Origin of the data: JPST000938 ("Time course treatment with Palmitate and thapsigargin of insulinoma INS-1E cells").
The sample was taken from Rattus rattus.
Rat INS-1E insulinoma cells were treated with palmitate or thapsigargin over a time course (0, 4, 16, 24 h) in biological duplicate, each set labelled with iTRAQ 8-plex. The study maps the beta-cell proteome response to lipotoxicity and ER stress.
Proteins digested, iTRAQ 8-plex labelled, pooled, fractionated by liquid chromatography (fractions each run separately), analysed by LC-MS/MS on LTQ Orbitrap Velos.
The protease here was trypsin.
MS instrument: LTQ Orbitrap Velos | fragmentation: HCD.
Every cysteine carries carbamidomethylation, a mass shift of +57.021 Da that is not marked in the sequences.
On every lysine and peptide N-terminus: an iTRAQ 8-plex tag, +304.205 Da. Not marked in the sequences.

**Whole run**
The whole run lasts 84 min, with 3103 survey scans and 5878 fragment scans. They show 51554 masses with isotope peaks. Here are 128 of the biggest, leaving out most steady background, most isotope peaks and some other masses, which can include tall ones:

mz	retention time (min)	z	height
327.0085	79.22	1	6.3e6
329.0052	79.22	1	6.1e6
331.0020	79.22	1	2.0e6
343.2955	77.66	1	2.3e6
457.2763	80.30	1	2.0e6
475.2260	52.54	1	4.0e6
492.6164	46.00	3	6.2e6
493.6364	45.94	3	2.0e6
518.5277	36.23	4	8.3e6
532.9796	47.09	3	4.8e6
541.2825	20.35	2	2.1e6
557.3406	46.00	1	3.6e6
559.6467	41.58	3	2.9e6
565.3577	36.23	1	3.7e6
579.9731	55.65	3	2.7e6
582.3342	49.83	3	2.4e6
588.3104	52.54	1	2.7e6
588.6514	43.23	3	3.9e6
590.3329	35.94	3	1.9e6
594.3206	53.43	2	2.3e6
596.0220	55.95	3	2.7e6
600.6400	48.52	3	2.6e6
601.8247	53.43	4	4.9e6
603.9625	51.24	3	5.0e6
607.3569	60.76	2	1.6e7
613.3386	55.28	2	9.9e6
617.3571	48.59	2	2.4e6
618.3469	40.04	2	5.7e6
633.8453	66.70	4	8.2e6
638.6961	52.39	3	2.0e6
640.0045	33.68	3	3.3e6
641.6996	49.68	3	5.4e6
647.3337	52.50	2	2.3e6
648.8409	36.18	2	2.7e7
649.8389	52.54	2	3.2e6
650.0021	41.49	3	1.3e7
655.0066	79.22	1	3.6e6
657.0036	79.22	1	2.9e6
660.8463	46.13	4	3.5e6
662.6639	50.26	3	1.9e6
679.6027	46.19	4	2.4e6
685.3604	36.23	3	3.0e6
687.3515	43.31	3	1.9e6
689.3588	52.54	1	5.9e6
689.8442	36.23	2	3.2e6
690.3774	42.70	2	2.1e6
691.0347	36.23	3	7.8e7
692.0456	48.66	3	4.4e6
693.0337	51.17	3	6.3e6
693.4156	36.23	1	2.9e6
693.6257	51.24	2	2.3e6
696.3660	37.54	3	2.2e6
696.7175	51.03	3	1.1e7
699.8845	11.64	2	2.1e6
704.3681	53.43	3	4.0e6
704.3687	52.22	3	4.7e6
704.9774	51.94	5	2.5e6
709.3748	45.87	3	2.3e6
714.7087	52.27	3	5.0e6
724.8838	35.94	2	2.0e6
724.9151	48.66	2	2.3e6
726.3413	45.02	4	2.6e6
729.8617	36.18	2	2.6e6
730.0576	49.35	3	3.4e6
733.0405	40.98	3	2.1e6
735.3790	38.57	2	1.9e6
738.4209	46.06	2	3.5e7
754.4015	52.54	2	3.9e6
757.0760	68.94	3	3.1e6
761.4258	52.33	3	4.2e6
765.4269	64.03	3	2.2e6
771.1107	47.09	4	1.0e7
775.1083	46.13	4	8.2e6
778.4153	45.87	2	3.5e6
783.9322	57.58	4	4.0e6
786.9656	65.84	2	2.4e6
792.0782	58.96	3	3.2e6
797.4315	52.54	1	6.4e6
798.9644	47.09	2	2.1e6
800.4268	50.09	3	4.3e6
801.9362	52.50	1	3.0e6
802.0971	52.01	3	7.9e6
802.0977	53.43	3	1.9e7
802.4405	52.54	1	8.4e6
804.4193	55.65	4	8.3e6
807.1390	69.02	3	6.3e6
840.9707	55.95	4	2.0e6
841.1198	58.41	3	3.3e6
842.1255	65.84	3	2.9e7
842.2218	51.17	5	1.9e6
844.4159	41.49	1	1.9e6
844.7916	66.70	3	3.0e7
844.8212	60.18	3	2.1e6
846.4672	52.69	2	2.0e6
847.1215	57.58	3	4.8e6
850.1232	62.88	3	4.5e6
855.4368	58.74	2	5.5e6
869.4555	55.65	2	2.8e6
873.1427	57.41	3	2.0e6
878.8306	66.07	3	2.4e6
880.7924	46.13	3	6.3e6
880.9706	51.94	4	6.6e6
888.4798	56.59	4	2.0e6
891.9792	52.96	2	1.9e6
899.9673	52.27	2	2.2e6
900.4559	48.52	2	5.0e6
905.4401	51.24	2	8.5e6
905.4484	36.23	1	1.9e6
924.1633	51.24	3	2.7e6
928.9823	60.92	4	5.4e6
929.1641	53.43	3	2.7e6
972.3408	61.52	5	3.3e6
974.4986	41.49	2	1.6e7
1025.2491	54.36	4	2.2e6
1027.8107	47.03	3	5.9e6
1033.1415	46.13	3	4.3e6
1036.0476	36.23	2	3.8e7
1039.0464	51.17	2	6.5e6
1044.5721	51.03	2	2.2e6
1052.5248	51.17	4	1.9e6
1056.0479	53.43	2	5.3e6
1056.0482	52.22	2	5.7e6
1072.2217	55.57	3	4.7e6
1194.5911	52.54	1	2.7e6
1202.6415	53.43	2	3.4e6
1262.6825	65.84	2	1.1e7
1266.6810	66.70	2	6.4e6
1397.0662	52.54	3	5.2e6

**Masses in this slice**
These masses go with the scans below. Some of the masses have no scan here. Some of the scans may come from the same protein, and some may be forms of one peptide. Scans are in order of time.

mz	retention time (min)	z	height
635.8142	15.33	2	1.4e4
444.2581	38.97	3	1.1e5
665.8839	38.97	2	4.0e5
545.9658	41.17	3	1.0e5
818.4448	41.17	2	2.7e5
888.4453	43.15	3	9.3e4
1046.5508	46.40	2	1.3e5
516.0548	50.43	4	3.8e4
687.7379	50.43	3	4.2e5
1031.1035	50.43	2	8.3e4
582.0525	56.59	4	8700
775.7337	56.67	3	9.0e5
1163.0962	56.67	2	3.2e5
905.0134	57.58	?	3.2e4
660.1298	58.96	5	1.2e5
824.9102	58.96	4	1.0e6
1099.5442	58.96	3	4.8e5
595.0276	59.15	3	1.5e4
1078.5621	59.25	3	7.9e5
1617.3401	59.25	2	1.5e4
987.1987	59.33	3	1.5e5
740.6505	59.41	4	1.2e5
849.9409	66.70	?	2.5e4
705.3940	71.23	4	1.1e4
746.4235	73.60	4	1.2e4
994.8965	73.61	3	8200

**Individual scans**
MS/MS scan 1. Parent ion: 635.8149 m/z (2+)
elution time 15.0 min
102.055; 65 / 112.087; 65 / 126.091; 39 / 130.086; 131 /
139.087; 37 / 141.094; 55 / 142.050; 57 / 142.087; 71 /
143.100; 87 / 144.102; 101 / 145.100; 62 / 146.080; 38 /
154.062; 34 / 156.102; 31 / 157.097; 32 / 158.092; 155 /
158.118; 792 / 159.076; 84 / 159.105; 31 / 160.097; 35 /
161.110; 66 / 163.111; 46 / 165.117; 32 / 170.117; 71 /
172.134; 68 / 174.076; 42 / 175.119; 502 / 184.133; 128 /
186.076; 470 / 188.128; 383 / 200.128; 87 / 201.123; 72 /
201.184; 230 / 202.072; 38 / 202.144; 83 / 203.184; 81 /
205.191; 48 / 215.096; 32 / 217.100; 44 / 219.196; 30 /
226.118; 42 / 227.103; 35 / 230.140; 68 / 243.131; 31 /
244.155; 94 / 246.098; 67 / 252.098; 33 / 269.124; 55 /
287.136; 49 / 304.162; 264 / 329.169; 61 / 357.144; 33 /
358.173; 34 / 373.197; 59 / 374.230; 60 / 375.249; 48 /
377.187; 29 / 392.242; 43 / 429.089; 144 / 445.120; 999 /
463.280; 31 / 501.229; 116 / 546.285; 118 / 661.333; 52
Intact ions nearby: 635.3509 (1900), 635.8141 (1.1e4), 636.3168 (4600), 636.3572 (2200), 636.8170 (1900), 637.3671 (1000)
Top candidate: SAM(ox)DIEER
Posterior probability: 0.99
Source protein: Isoform 8 of Regulating synaptic membrane exocytosis protein 2 (Rims2, Q9JIS1-8, Rattus norvegicus) (or a close relative)
Identified fragments: [(102.055, "imm(E)"), (112.087, "imm(R-NH3)"), (158.092, "y1-NH3"), (175.119, "y1"), (287.136, "y2-NH3"), (304.162, "y2"), (392.242, "b1"), (463.280, "b2"), (546.285, "y4")]

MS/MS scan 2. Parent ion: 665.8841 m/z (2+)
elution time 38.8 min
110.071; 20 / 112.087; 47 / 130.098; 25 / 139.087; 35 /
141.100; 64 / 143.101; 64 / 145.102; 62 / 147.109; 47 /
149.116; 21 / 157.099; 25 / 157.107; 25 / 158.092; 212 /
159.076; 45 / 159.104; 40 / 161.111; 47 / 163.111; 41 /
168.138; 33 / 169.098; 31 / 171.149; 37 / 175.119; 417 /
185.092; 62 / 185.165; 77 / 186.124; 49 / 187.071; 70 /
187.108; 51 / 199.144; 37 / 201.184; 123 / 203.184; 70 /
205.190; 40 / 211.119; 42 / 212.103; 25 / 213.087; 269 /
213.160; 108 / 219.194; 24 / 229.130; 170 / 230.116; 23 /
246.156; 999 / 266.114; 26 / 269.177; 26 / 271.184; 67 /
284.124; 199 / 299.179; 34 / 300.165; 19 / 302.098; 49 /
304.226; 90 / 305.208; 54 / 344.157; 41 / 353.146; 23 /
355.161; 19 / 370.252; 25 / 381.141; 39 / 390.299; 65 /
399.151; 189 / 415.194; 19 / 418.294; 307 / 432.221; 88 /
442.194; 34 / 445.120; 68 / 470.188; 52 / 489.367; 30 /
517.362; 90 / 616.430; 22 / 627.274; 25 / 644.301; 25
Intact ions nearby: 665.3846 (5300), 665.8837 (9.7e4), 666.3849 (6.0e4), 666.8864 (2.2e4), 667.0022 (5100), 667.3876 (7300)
Top candidate: LVVAPDADAR
Posterior probability: 0.99
Source protein: Zinc transporter 7 (Slc30a7, Q5BJM8, Rattus norvegicus)
Identified fragments: [(112.087, "imm(R-NH3)"), (141.100, "internal AP-CO"), (157.107, "y1-H2O"), (158.092, "y1-NH3"), (159.076, "internal DA-CO"), (169.098, "internal AP"), (171.149, "internal VV-CO"), (175.119, "y1"), (185.092, "internal PD-CO"), (187.071, "internal DA"), (199.144, "internal VV"), (213.087, "internal PD"), (229.130, "y2-NH3"), (246.156, "y2"), (284.124, "internal APD"), (302.098, "internal DAD"), (305.208, "intact tag"), (344.157, "y3-NH3"), (355.161, "internal APDA"), (390.299, "a1"), (399.151, "internal PDAD"), (415.194, "y4-NH3"), (418.294, "b1"), (432.221, "y4"), (470.188, "internal PDADA"), (489.367, "a2"), (517.362, "b2"), (616.430, "b3"), (627.274, "y6-NH3"), (644.301, "y6")]

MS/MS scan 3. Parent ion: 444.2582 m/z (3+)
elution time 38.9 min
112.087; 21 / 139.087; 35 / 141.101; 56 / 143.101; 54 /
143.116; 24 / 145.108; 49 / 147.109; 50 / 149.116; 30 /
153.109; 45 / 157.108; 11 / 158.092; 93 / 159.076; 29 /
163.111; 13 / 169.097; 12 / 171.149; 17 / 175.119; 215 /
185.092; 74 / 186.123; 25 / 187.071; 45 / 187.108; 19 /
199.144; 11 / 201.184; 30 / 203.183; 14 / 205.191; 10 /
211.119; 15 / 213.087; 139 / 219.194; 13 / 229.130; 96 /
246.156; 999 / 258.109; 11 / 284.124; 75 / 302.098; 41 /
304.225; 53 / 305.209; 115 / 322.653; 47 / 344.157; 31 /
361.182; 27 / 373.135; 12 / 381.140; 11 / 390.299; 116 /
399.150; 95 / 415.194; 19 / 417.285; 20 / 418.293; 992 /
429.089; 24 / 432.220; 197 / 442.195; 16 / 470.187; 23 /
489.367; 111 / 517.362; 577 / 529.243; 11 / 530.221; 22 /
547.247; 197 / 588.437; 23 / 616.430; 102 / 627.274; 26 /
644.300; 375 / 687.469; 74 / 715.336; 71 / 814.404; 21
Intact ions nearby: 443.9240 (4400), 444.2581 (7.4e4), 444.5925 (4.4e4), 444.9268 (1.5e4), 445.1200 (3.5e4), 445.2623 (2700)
Same neutral mass as scan 2, in a different charge state and at about the same time. Recurring here: scan 2's b1, b2, b3, y1, y2, y4 and y6.
Top candidate: LVVAPDADAR
Posterior probability: 0.99
Source protein: Zinc transporter 7 (Slc30a7, Q5BJM8, Rattus norvegicus)
Identified fragments: [(112.087, "imm(R-NH3)"), (141.101, "internal AP-CO"), (157.108, "y1-H2O"), (158.092, "y1-NH3"), (159.076, "internal DA-CO"), (169.097, "internal AP"), (171.149, "internal VV-CO"), (175.119, "y1"), (185.092, "internal PD-CO"), (187.071, "internal DA"), (199.144, "internal VV"), (213.087, "internal PD"), (229.130, "y2-NH3"), (246.156, "y2"), (258.109, "internal ADA"), (284.124, "internal APD"), (302.098, "internal DAD"), (305.209, "intact tag"), (322.653, "y6++"), (344.157, "y3-NH3"), (361.182, "y3"), (373.135, "internal DADA"), (390.299, "a1"), (399.150, "internal PDAD"), (415.194, "y4-NH3"), (418.293, "b1"), (432.220, "y4"), (470.187, "internal PDADA"), (489.367, "a2"), (517.362, "b2"), (530.221, "y5-NH3"), (547.247, "y5"), (588.437, "a3"), (616.430, "b3"), (627.274, "y6-NH3"), (644.300, "y6"), (687.469, "b4"), (715.336, "y7"), (814.404, "y8")]

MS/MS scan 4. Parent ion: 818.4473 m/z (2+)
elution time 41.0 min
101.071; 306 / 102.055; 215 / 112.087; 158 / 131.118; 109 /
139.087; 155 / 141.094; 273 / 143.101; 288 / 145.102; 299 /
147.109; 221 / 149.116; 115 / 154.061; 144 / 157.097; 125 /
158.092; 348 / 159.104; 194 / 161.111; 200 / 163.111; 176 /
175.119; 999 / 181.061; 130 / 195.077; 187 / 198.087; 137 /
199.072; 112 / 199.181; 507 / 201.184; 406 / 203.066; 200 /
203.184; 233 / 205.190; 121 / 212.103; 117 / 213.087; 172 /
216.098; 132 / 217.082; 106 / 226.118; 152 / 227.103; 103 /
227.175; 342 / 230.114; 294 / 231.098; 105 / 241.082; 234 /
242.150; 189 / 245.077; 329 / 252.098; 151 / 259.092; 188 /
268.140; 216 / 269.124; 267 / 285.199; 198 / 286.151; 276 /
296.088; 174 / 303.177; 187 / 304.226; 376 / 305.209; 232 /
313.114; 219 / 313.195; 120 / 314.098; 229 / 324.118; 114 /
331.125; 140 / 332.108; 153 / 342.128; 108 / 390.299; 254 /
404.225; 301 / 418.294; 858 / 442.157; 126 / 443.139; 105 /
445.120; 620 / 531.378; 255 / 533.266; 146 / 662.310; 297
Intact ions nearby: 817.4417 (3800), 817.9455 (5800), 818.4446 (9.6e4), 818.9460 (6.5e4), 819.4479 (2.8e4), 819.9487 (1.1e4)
Top candidate: ILIQSDEETQR
Posterior probability: 0.99
Source protein: Uracil phosphoribosyltransferase homolog (Uprt, A0A8I6G3Q5, Rattus norvegicus)
Identified fragments: [(101.071, "imm(Q)"), (102.055, "imm(E)"), (112.087, "imm(R-NH3)"), (158.092, "y1-NH3"), (175.119, "y1"), (286.151, "y2-NH3"), (303.177, "y2"), (305.209, "intact tag"), (313.114, "internal QSD-H2O"), (314.098, "internal SDE-H2O"), (331.125, "internal QSD"), (332.108, "internal SDE"), (390.299, "a1"), (404.225, "y3"), (418.294, "b1"), (531.378, "b2"), (533.266, "y4"), (662.310, "y5")]

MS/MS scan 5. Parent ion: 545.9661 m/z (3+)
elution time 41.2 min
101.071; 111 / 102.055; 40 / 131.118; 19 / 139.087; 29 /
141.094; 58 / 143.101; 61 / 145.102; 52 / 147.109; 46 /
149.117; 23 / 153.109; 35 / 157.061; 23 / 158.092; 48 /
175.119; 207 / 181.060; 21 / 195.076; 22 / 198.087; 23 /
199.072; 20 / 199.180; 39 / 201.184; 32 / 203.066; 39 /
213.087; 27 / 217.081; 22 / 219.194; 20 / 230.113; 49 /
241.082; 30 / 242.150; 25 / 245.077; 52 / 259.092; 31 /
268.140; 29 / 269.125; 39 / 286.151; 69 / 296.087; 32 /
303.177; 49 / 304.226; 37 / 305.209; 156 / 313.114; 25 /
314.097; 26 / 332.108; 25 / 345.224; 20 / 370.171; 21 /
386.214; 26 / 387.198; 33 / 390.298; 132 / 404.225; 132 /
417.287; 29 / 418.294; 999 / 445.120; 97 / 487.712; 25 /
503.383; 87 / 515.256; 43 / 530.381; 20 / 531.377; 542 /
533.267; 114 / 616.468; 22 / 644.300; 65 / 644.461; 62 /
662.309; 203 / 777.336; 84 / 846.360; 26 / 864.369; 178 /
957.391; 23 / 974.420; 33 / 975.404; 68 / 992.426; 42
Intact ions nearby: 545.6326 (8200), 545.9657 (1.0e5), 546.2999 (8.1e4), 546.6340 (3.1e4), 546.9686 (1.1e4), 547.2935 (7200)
The same neutral mass as scan 4, at another charge and at about the same time. The peaks in common include scan 4's b1, b2, y1, y2, y3, y4 and y5.
Top candidate: ILIQSDEETQR
Posterior probability: 0.99
Source protein: Uracil phosphoribosyltransferase homolog (Uprt, A0A8I6G3Q5, Rattus norvegicus)
Identified fragments: [(101.071, "imm(Q)"), (102.055, "imm(E)"), (158.092, "y1-NH3"), (175.119, "y1"), (203.066, "internal SD"), (217.081, "internal DE-CO"), (230.113, "internal TQ"), (241.082, "internal EE-H2O"), (242.150, "internal IQ"), (245.077, "internal DE"), (259.092, "internal EE"), (286.151, "y2-NH3"), (303.177, "y2"), (305.209, "intact tag"), (314.097, "internal SDE-H2O"), (332.108, "internal SDE"), (386.214, "y3-H2O"), (387.198, "y3-NH3"), (390.298, "a1"), (404.225, "y3"), (418.294, "b1"), (487.712, "y8-H2O++"), (503.383, "a2"), (515.256, "y4-H2O"), (531.377, "b2"), (533.267, "y4"), (616.468, "a3"), (644.300, "y5-H2O"), (644.461, "b3"), (662.309, "y5"), (777.336, "y6"), (846.360, "y7-H2O"), (864.369, "y7"), (974.420, "y8-H2O"), (975.404, "y8-NH3"), (992.426, "y8")]

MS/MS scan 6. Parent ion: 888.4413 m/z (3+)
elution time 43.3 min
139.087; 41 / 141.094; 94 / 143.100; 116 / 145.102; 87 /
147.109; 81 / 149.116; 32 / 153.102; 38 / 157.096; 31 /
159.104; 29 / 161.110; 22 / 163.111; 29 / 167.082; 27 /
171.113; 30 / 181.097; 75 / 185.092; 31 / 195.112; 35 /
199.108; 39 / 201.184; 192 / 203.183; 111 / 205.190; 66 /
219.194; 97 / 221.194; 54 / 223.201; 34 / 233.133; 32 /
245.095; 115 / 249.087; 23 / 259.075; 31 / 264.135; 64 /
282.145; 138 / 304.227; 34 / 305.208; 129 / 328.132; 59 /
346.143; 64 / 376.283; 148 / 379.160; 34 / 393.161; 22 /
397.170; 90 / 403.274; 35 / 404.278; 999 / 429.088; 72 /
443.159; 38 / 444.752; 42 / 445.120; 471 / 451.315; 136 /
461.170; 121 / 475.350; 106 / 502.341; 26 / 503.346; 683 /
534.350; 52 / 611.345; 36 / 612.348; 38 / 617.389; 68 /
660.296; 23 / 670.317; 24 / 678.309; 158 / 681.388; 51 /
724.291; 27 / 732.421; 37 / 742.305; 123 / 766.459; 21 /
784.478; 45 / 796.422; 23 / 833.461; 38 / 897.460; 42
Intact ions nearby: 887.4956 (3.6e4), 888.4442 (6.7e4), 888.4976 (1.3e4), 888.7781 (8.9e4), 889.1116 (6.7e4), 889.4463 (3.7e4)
Top candidate: none found

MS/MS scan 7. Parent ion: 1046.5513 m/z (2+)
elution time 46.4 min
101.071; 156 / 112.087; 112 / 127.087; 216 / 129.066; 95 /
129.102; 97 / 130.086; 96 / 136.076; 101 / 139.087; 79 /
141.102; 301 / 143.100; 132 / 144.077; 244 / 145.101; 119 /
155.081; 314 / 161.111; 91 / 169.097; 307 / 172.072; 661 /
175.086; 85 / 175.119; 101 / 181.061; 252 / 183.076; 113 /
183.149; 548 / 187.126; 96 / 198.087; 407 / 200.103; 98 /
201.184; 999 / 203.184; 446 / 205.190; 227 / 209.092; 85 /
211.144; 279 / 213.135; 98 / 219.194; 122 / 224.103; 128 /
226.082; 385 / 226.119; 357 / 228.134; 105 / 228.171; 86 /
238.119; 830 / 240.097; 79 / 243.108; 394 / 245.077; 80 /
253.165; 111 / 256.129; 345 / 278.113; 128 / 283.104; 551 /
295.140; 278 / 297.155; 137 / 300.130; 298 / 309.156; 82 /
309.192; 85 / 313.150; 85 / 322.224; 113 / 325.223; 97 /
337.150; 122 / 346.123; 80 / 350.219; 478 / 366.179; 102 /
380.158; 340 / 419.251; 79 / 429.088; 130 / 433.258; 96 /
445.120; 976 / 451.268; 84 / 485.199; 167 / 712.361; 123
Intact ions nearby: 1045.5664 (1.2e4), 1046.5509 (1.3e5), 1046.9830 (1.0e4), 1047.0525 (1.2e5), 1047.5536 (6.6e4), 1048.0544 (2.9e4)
Top candidate: no confident match

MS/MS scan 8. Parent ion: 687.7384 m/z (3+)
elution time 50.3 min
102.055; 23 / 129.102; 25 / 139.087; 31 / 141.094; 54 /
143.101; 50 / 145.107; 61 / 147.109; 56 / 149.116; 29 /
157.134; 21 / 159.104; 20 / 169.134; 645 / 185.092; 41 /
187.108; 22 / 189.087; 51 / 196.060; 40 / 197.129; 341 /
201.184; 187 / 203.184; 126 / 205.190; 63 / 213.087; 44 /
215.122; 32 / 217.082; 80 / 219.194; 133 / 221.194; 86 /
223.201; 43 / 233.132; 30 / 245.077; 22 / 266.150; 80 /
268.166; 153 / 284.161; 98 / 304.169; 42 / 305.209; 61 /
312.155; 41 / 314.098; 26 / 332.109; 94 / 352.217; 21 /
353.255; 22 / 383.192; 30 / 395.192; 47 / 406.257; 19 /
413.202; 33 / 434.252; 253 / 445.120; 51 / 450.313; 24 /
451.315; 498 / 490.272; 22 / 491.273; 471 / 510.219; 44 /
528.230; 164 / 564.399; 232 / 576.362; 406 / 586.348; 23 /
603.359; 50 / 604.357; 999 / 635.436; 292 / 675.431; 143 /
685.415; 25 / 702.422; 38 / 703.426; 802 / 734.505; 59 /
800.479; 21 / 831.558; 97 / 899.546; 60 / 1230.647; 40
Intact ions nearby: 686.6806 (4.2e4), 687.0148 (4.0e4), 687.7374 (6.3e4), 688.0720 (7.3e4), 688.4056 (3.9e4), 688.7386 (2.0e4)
Top candidate: EGLVPVSEDPVAIK
Posterior probability: 0.99
Source protein: Ubiquitin carboxyl-terminal hydrolase 10 (Usp10, Q3KR59, Rattus norvegicus)
Identified fragments: [(102.055, "imm(E)"), (169.134, "internal VP-CO"), (185.092, "internal DP-CO"), (187.108, "internal VS"), (189.087, "internal SE-CO"), (197.129, "internal VP"), (213.087, "internal DP"), (217.082, "internal SE"), (245.077, "internal ED"), (266.150, "internal PVS-H2O"), (268.166, "internal PVA"), (284.161, "internal PVS"), (305.209, "intact tag"), (312.155, "internal DPV"), (314.098, "internal SED-H2O"), (332.109, "internal SED"), (383.192, "internal DPVA"), (406.257, "a1"), (413.202, "internal PVSE"), (434.252, "b1"), (451.315, "y1"), (491.273, "b2"), (528.230, "internal PVSED"), (564.399, "y2"), (576.362, "a3"), (586.348, "b3-H2O"), (604.357, "b3"), (635.436, "y3"), (675.431, "a4"), (685.415, "b4-H2O"), (703.426, "b4"), (734.505, "y4"), (800.479, "b5"), (831.558, "y5"), (899.546, "b6"), (1230.647, "b9")]

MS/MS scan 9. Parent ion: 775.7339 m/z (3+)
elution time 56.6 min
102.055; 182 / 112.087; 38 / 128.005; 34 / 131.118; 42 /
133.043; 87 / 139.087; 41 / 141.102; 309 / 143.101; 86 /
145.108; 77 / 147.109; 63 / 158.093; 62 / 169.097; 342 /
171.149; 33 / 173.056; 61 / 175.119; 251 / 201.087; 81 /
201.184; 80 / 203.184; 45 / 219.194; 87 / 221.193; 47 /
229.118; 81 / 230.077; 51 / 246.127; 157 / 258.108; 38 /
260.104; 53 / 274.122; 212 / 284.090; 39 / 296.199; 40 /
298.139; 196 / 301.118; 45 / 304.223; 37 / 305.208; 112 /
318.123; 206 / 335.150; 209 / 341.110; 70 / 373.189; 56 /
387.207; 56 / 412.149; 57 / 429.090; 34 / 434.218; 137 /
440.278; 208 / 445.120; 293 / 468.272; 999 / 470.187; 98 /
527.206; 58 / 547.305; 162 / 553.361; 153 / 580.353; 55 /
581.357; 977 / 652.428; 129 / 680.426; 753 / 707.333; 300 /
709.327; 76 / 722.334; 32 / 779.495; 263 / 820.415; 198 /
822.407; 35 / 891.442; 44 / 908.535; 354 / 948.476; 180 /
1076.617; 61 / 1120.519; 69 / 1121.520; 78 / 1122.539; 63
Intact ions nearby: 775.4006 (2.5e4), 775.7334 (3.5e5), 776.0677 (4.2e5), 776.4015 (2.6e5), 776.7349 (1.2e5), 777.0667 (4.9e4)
Top candidate: YLVVEPAEGDGALCLVCR
Posterior probability: 0.99
Source protein: RCG25289 (Epm2aip1, A6I3J2, Rattus norvegicus)
Identified fragments: [(102.055, "imm(E)"), (112.087, "imm(R-NH3)"), (133.043, "imm(C(cam))"), (141.102, "internal PA-CO"), (158.093, "y1-NH3"), (169.097, "internal PA"), (173.056, "internal GD"), (175.119, "y1"), (201.087, "internal AE"), (229.118, "internal VE"), (230.077, "internal GDG"), (246.127, "internal LC-CO"), (258.108, "internal AEG"), (260.104, "internal VC"), (274.122, "internal LC"), (298.139, "internal EPA"), (301.118, "internal GDGA"), (305.208, "intact tag"), (318.123, "y2-NH3"), (335.150, "y2"), (373.189, "internal CLV"), (387.207, "internal LCL"), (434.218, "y3"), (440.278, "a1"), (468.272, "b1"), (470.187, "internal PAEGD"), (527.206, "internal PAEGDG"), (547.305, "y4"), (553.361, "a2"), (581.357, "b2"), (652.428, "a3"), (680.426, "b3"), (707.333, "y5"), (709.327, "y13++"), (779.495, "b4"), (820.415, "y6"), (891.442, "y7"), (908.535, "b5"), (948.476, "y8"), (1076.617, "b7"), (1120.519, "y10"), (1121.520, "y10 13C"), (1122.539, "y10 13C2")]

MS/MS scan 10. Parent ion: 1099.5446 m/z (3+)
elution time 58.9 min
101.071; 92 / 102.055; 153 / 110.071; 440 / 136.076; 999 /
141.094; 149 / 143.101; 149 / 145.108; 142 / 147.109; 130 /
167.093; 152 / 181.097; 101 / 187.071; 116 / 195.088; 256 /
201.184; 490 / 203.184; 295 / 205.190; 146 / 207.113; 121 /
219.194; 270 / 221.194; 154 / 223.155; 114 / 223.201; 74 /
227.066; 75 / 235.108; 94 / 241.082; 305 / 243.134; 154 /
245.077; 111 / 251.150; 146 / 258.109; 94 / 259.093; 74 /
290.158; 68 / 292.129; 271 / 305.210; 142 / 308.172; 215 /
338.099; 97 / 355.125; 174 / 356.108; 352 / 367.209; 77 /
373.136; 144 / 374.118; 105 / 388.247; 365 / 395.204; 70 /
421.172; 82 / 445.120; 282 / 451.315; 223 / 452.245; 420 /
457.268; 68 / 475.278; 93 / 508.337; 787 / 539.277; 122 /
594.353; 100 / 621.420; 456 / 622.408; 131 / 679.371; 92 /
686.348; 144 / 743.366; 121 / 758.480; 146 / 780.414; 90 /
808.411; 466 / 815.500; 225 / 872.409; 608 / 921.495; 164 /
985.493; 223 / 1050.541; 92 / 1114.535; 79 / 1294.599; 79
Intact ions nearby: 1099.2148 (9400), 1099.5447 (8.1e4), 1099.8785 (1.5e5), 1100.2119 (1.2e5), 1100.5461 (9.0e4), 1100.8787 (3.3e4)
Top candidate: M(ox)SFGEIEEDAYQEDLGFSLGHLGK
Posterior probability: 0.99
Source protein: U4/U6 small nuclear ribonucleoprotein Prp31 (Prpf31, A6KS26, Rattus norvegicus)
Identified fragments: [(101.071, "imm(Q)"), (102.055, "imm(E)"), (110.071, "imm(H)"), (136.076, "imm(Y)"), (292.129, "internal SFG"), (305.210, "intact tag"), (308.172, "internal LGH"), (355.125, "internal QED-H2O"), (356.108, "internal EED-H2O"), (373.136, "internal QED"), (374.118, "internal EED"), (395.204, "internal SLGH"), (421.172, "internal YQE"), (451.315, "y1"), (452.245, "b1"), (475.278, "b2-CH4SO"), (508.337, "y2"), (539.277, "b2"), (621.420, "y3"), (679.371, "b4-CH4SO"), (686.348, "b3"), (743.366, "b4"), (758.480, "y4"), (780.414, "y12-NH3++"), (808.411, "b5-CH4SO"), (815.500, "y5"), (872.409, "b5"), (921.495, "b6-CH4SO"), (985.493, "b6"), (1050.541, "b7-CH4SO"), (1114.535, "b7"), (1294.599, "b9-CH4SO")]

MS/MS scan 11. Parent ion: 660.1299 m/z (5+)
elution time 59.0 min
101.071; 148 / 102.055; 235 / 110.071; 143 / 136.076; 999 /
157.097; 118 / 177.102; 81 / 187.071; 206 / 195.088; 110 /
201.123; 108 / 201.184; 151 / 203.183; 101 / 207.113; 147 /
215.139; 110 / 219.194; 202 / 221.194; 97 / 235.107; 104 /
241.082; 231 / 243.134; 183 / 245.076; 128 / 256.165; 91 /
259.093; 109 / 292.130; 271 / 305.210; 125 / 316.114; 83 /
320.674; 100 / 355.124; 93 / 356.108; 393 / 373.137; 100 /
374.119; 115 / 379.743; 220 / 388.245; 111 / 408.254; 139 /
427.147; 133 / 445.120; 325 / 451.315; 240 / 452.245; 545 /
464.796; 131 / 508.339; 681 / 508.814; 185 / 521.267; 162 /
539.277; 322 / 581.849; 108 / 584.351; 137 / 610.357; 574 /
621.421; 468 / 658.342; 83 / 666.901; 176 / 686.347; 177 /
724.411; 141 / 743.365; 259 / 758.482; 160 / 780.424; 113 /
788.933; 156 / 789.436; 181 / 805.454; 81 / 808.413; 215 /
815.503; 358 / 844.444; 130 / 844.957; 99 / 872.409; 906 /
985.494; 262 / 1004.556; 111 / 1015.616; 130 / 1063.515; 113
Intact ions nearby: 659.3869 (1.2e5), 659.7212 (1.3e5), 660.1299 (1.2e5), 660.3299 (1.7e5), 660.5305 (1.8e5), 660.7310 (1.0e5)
The same neutral mass as scan 10, in a different charge state and at about the same time. Recurring here: scan 10's b4, b5, b6, y1, y2, y3, y4 and y5.
Top candidate: M(ox)SFGEIEEDAYQEDLGFSLGHLGK
Posterior probability: 0.99
Source protein: U4/U6 small nuclear ribonucleoprotein Prp31 (Prpf31, A6KS26, Rattus norvegicus)
Identified fragments: [(101.071, "imm(Q)"), (102.055, "imm(E)"), (110.071, "imm(H)"), (136.076, "imm(Y)"), (187.071, "internal GE"), (195.088, "internal GH"), (201.123, "internal SL"), (207.113, "internal SF-CO"), (215.139, "internal EI-CO"), (235.107, "internal SF"), (241.082, "internal EE-H2O"), (243.134, "internal EI"), (245.076, "internal ED"), (259.093, "internal EE"), (292.130, "internal YQ"), (305.210, "intact tag"), (316.114, "internal EDA"), (355.124, "internal QED-H2O"), (356.108, "internal EED-H2O"), (373.137, "internal QED"), (374.119, "internal EED"), (379.743, "y4++"), (408.254, "y5++"), (451.315, "y1"), (452.245, "b1"), (464.796, "y6++"), (508.339, "y2"), (521.267, "b2-H2O"), (539.277, "b2"), (581.849, "y8++"), (610.357, "y9++"), (621.421, "y3"), (666.901, "y10++"), (686.347, "b3"), (724.411, "y11++"), (743.365, "b4"), (758.482, "y4"), (780.424, "y12-NH3++"), (788.933, "y12++"), (789.436, "y12++ 13C"), (808.413, "b5-CH4SO"), (815.503, "y5"), (844.444, "y13-NH3++"), (844.957, "y13-NH3++ 13C"), (872.409, "b5"), (985.494, "b6"), (1015.616, "y7")]

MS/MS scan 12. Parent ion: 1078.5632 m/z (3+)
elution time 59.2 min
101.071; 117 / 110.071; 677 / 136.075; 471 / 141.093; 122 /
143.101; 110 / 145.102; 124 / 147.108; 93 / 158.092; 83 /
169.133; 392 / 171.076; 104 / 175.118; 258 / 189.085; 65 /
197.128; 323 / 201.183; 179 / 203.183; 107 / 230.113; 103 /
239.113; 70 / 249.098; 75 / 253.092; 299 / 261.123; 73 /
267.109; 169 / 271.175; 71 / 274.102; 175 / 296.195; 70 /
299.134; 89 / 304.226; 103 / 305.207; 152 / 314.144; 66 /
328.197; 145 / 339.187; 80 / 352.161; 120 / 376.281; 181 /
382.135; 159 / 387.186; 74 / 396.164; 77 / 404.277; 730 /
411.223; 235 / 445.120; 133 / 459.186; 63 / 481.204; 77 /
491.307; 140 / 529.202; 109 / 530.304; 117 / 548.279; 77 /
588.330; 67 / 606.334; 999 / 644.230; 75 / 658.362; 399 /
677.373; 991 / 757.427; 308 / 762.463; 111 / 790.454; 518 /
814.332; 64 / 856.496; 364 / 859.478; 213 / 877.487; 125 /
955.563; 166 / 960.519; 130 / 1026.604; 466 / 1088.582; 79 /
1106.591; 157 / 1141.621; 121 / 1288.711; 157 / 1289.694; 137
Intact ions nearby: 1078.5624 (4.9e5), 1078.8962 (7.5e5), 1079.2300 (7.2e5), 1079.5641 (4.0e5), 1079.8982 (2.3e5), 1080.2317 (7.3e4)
Top candidate: VSDAISTQYPVVDHEFDAVVVGAGGAGLR
Posterior probability: 0.99
Source protein: Succinate dehydrogenase [ubiquinone] flavoprotein subunit, mitochondrial (Sdha, Q920L2, Rattus norvegicus)
Identified fragments: [(101.071, "imm(Q)"), (110.071, "imm(H)"), (136.075, "imm(Y)"), (158.092, "y1-NH3"), (169.133, "internal PV-CO"), (171.076, "internal ST-H2O"), (175.118, "y1"), (189.085, "internal ST"), (197.128, "internal PV"), (230.113, "internal TQ"), (239.113, "internal HE-CO"), (249.098, "internal HE-H2O"), (253.092, "internal DH"), (261.123, "internal YP"), (267.109, "internal HE"), (271.175, "y2-NH3"), (274.102, "internal SDA"), (296.195, "internal PVV"), (305.207, "intact tag"), (328.197, "y3-NH3"), (352.161, "internal VDH"), (376.281, "a1"), (382.135, "internal DHE"), (387.186, "internal SDAI"), (404.277, "b1"), (411.223, "internal PVVD"), (481.204, "internal VDHE"), (491.307, "b2"), (529.202, "internal DHEF"), (530.304, "y6"), (548.279, "internal PVVDH"), (588.330, "b3-H2O"), (606.334, "b3"), (658.362, "y8"), (677.373, "b4"), (757.427, "y9"), (762.463, "a5"), (790.454, "b5"), (856.496, "y10"), (859.478, "b6-H2O"), (877.487, "b6"), (955.563, "y11"), (960.519, "b7-H2O"), (1026.604, "y12"), (1088.582, "b8-H2O"), (1106.591, "b8"), (1141.621, "y13"), (1288.711, "y14"), (1289.694, "y14 13C")]

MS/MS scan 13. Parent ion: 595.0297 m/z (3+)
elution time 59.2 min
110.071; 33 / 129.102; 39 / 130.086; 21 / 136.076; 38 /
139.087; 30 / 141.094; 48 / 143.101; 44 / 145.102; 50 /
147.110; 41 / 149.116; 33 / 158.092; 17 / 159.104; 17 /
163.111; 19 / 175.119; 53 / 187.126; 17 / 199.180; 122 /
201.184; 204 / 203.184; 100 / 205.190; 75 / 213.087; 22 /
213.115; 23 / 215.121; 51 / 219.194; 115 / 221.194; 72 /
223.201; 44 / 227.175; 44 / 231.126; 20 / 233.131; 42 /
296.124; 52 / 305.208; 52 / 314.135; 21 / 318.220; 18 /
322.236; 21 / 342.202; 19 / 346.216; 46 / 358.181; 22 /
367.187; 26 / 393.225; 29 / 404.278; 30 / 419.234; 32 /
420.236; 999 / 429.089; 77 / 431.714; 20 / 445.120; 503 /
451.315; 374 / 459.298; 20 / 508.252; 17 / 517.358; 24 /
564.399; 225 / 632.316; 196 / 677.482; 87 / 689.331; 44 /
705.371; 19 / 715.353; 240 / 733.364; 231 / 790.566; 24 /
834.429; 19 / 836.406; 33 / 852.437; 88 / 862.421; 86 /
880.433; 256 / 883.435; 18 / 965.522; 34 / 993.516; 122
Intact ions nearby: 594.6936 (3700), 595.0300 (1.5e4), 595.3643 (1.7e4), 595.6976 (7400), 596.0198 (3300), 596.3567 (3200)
Top candidate: DPDTFLIIIK
Posterior probability: 0.99
Source protein: 3-hydroxyisobutyryl-CoA hydrolase, mitochondrial (Hibch, Q5XIE6, Rattus norvegicus)
Identified fragments: [(199.180, "internal LI-CO"), (213.087, "internal PD"), (227.175, "internal LI"), (296.124, "internal PDT-H2O"), (305.208, "intact tag"), (314.135, "internal PDT"), (420.236, "b1"), (451.315, "y1"), (564.399, "y2"), (632.316, "b3"), (677.482, "y3"), (705.371, "a4"), (715.353, "b4-H2O"), (733.364, "b4"), (790.566, "y4"), (852.437, "a5"), (862.421, "b5-H2O"), (880.433, "b5"), (965.522, "a6"), (993.516, "b6")]

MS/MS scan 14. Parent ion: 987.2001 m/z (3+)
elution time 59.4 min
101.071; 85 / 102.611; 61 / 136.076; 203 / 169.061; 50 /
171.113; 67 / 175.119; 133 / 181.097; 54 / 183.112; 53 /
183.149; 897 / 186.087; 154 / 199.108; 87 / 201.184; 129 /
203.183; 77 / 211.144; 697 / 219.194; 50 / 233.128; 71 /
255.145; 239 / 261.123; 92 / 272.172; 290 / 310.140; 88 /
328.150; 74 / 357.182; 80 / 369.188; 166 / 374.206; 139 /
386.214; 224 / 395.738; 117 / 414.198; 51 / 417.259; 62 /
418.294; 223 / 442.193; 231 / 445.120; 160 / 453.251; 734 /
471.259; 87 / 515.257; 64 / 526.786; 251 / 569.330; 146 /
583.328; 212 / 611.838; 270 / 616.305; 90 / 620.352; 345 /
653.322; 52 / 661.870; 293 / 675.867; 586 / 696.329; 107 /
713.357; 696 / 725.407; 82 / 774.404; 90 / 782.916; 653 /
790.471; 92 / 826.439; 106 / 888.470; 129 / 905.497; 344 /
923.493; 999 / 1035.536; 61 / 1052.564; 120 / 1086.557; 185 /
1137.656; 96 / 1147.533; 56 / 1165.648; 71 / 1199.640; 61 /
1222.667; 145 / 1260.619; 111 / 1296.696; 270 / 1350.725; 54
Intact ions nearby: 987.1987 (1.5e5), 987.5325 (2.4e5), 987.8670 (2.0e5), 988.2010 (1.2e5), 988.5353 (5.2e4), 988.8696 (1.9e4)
Top candidate: LTRDDFLGQVDVPLYPLPTENPR
Posterior probability: 0.99
Source protein: E3 ubiquitin-protein ligase NEDD4 (Nedd4, Q62940, Rattus norvegicus)
Identified fragments: [(101.071, "imm(Q)"), (136.076, "imm(Y)"), (171.113, "internal LG"), (175.119, "y1"), (181.097, "internal PT-H2O"), (183.149, "internal PL-CO"), (186.087, "internal GQ"), (199.108, "internal PT"), (211.144, "internal PL"), (233.128, "internal YP-CO"), (255.145, "y2-NH3"), (261.123, "internal YP"), (272.172, "y2"), (310.140, "internal PTE-H2O"), (328.150, "internal PTE"), (357.182, "y6++"), (369.188, "y3-NH3"), (374.206, "internal PLY"), (386.214, "y3"), (395.738, "b4++"), (418.294, "b1"), (442.193, "internal PTEN"), (453.251, "b5++"), (471.259, "internal PLYP"), (515.257, "y4"), (526.786, "b6++"), (583.328, "b7++"), (611.838, "b8++"), (616.305, "y5"), (675.867, "b9++"), (696.329, "y6-NH3"), (713.357, "y6"), (725.407, "b10++"), (774.404, "b11-NH3++"), (782.916, "b11++"), (790.471, "b4"), (826.439, "y7"), (888.470, "b5-NH3"), (905.497, "b5"), (923.493, "y8"), (1035.536, "b6-NH3"), (1052.564, "b6"), (1086.557, "y9"), (1137.656, "a7"), (1165.648, "b7"), (1199.640, "y10"), (1222.667, "b8"), (1296.696, "y11"), (1350.725, "b9")]

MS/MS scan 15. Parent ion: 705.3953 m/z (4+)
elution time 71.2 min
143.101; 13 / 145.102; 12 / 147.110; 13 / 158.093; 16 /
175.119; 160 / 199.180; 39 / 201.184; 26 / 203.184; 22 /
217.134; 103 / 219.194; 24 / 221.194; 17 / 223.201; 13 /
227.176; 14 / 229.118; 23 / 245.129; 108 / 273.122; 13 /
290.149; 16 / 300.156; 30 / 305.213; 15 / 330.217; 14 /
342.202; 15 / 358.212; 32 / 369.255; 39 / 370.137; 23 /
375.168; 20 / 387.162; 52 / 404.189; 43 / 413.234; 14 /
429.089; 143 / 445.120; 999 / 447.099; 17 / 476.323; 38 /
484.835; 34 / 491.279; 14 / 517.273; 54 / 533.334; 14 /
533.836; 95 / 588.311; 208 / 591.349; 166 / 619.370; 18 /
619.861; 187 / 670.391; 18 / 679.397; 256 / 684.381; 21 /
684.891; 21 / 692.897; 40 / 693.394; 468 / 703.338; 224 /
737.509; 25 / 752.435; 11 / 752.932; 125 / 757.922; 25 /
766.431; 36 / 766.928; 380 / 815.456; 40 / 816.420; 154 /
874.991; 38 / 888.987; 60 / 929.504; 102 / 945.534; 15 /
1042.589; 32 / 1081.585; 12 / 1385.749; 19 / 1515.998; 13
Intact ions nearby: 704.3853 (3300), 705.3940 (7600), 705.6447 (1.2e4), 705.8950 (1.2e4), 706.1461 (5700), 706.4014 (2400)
Top candidate: KTLDDGFFPFIILDAINDR
Posterior probability: 0.99
Source protein: YLP motif-containing protein 1 (Ylpm1, P0CB49, Rattus norvegicus)
Identified fragments: [(158.093, "y1-NH3"), (175.119, "y1"), (199.180, "internal II-CO"), (217.134, "internal FP-CO"), (227.176, "internal II"), (229.118, "internal LD"), (245.129, "internal FP"), (273.122, "y2-NH3"), (290.149, "y2"), (300.156, "internal LDA"), (305.213, "intact tag"), (342.202, "internal ILD"), (358.212, "internal PFI"), (369.255, "b1++"), (387.162, "y3-NH3"), (404.189, "y3"), (413.234, "internal ILDA"), (476.323, "b3++"), (517.273, "y4"), (533.836, "b4++"), (588.311, "y5"), (591.349, "b5++"), (619.861, "b6++"), (684.381, "b7-H2O++"), (684.891, "b7-NH3++"), (693.394, "b7++"), (703.338, "y6"), (737.509, "b1"), (757.922, "b8-H2O++"), (766.928, "b8++"), (815.456, "b9++"), (816.420, "y7"), (888.987, "b10++"), (929.504, "y8"), (945.534, "b11++"), (1042.589, "y9")]

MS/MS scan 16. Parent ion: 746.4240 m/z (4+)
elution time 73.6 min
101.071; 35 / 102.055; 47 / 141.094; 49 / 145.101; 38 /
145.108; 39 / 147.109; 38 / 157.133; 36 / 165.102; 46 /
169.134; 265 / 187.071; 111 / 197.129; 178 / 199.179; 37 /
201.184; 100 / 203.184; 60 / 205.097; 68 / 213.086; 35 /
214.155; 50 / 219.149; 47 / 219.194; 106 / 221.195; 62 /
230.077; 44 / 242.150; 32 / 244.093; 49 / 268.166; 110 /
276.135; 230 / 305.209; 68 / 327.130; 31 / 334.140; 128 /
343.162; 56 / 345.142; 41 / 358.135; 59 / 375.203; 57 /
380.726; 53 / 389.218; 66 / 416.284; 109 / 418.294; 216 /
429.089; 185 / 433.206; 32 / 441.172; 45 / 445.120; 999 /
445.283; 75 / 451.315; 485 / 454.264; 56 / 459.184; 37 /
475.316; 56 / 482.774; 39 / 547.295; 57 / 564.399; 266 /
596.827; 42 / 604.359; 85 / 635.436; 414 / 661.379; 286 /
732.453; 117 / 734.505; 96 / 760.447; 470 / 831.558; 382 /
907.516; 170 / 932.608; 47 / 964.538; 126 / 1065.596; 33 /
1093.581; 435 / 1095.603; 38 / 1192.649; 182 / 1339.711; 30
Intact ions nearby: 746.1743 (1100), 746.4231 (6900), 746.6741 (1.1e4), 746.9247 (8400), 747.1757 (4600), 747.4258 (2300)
Top candidate: IGEGVFGEVFQIINDQTPVALK
Posterior probability: 0.99
Source protein: Serine/threonine-protein kinase haspin (Haspin, A6HGI0, Rattus norvegicus)
Identified fragments: [(101.071, "imm(Q)"), (102.055, "imm(E)"), (169.134, "internal PV-CO"), (187.071, "internal GE"), (197.129, "internal PV"), (205.097, "internal FG"), (214.155, "internal QI-CO"), (230.077, "internal ND"), (242.150, "internal QI"), (244.093, "internal DQ"), (268.166, "internal PVA"), (276.135, "internal FQ"), (305.209, "intact tag"), (327.130, "internal DQT-H2O"), (334.140, "internal FGE"), (343.162, "internal IND"), (345.142, "internal DQT"), (358.135, "internal NDQ"), (375.203, "internal VFQ"), (389.218, "internal FQI"), (416.284, "y5++"), (418.294, "b1"), (433.206, "internal EGVF"), (451.315, "y1"), (459.184, "internal NDQT"), (475.316, "b2"), (564.399, "y2"), (604.359, "b3"), (635.436, "y3"), (661.379, "b4"), (732.453, "a5"), (734.505, "y4"), (760.447, "b5"), (831.558, "y5"), (907.516, "b6"), (932.608, "y6"), (964.538, "b7"), (1065.596, "a8"), (1093.581, "b8"), (1192.649, "b9"), (1339.711, "b10")]

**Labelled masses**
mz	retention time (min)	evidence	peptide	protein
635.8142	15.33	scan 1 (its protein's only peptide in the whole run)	SAM(ox)DIEER	Rims2 (or a close relative) (rests on one peptide)
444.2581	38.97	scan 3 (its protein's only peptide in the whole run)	LVVAPDADAR	Slc30a7 (rests on one peptide)
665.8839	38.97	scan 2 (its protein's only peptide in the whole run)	LVVAPDADAR	Slc30a7 (rests on one peptide)
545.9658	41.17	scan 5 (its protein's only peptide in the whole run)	ILIQSDEETQR	Uprt (rests on one peptide)
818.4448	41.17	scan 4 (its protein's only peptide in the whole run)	ILIQSDEETQR	Uprt (rests on one peptide)
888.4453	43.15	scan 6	not assigned	-
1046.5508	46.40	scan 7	not assigned	-
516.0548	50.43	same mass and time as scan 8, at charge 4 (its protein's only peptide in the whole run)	EGLVPVSEDPVAIK	Usp10 (rests on one peptide)
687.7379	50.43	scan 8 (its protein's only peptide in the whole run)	EGLVPVSEDPVAIK	Usp10 (rests on one peptide)
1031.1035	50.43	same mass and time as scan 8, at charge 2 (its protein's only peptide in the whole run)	EGLVPVSEDPVAIK	Usp10 (rests on one peptide)
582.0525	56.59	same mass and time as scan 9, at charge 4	YLVVEPAEGDGALCLVCR	Epm2aip1
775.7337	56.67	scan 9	YLVVEPAEGDGALCLVCR	Epm2aip1
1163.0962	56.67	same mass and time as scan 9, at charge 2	YLVVEPAEGDGALCLVCR	Epm2aip1
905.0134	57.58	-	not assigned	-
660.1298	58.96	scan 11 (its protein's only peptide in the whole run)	M(ox)SFGEIEEDAYQEDLGFSLGHLGK	Prpf31 (rests on one peptide)
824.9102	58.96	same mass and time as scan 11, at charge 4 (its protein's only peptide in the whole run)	M(ox)SFGEIEEDAYQEDLGFSLGHLGK	Prpf31 (rests on one peptide)
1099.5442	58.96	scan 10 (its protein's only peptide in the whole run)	M(ox)SFGEIEEDAYQEDLGFSLGHLGK	Prpf31 (rests on one peptide)
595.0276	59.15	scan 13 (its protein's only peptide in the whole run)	DPDTFLIIIK	Hibch (rests on one peptide)
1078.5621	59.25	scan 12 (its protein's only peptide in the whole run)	VSDAISTQYPVVDHEFDAVVVGAGGAGLR	Sdha (rests on one peptide)
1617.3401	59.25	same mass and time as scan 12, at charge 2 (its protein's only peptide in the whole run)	VSDAISTQYPVVDHEFDAVVVGAGGAGLR	Sdha (rests on one peptide)
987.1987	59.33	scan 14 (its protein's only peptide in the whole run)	LTRDDFLGQVDVPLYPLPTENPR	Nedd4 (rests on one peptide)
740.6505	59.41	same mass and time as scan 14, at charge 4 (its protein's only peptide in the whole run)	LTRDDFLGQVDVPLYPLPTENPR	Nedd4 (rests on one peptide)
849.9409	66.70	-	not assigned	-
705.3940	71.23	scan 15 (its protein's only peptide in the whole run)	KTLDDGFFPFIILDAINDR	Ylpm1 (rests on one peptide)
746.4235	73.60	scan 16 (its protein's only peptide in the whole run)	IGEGVFGEVFQIINDQTPVALK	Haspin (rests on one peptide)
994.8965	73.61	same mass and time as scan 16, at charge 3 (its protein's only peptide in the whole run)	IGEGVFGEVFQIINDQTPVALK	Haspin (rests on one peptide)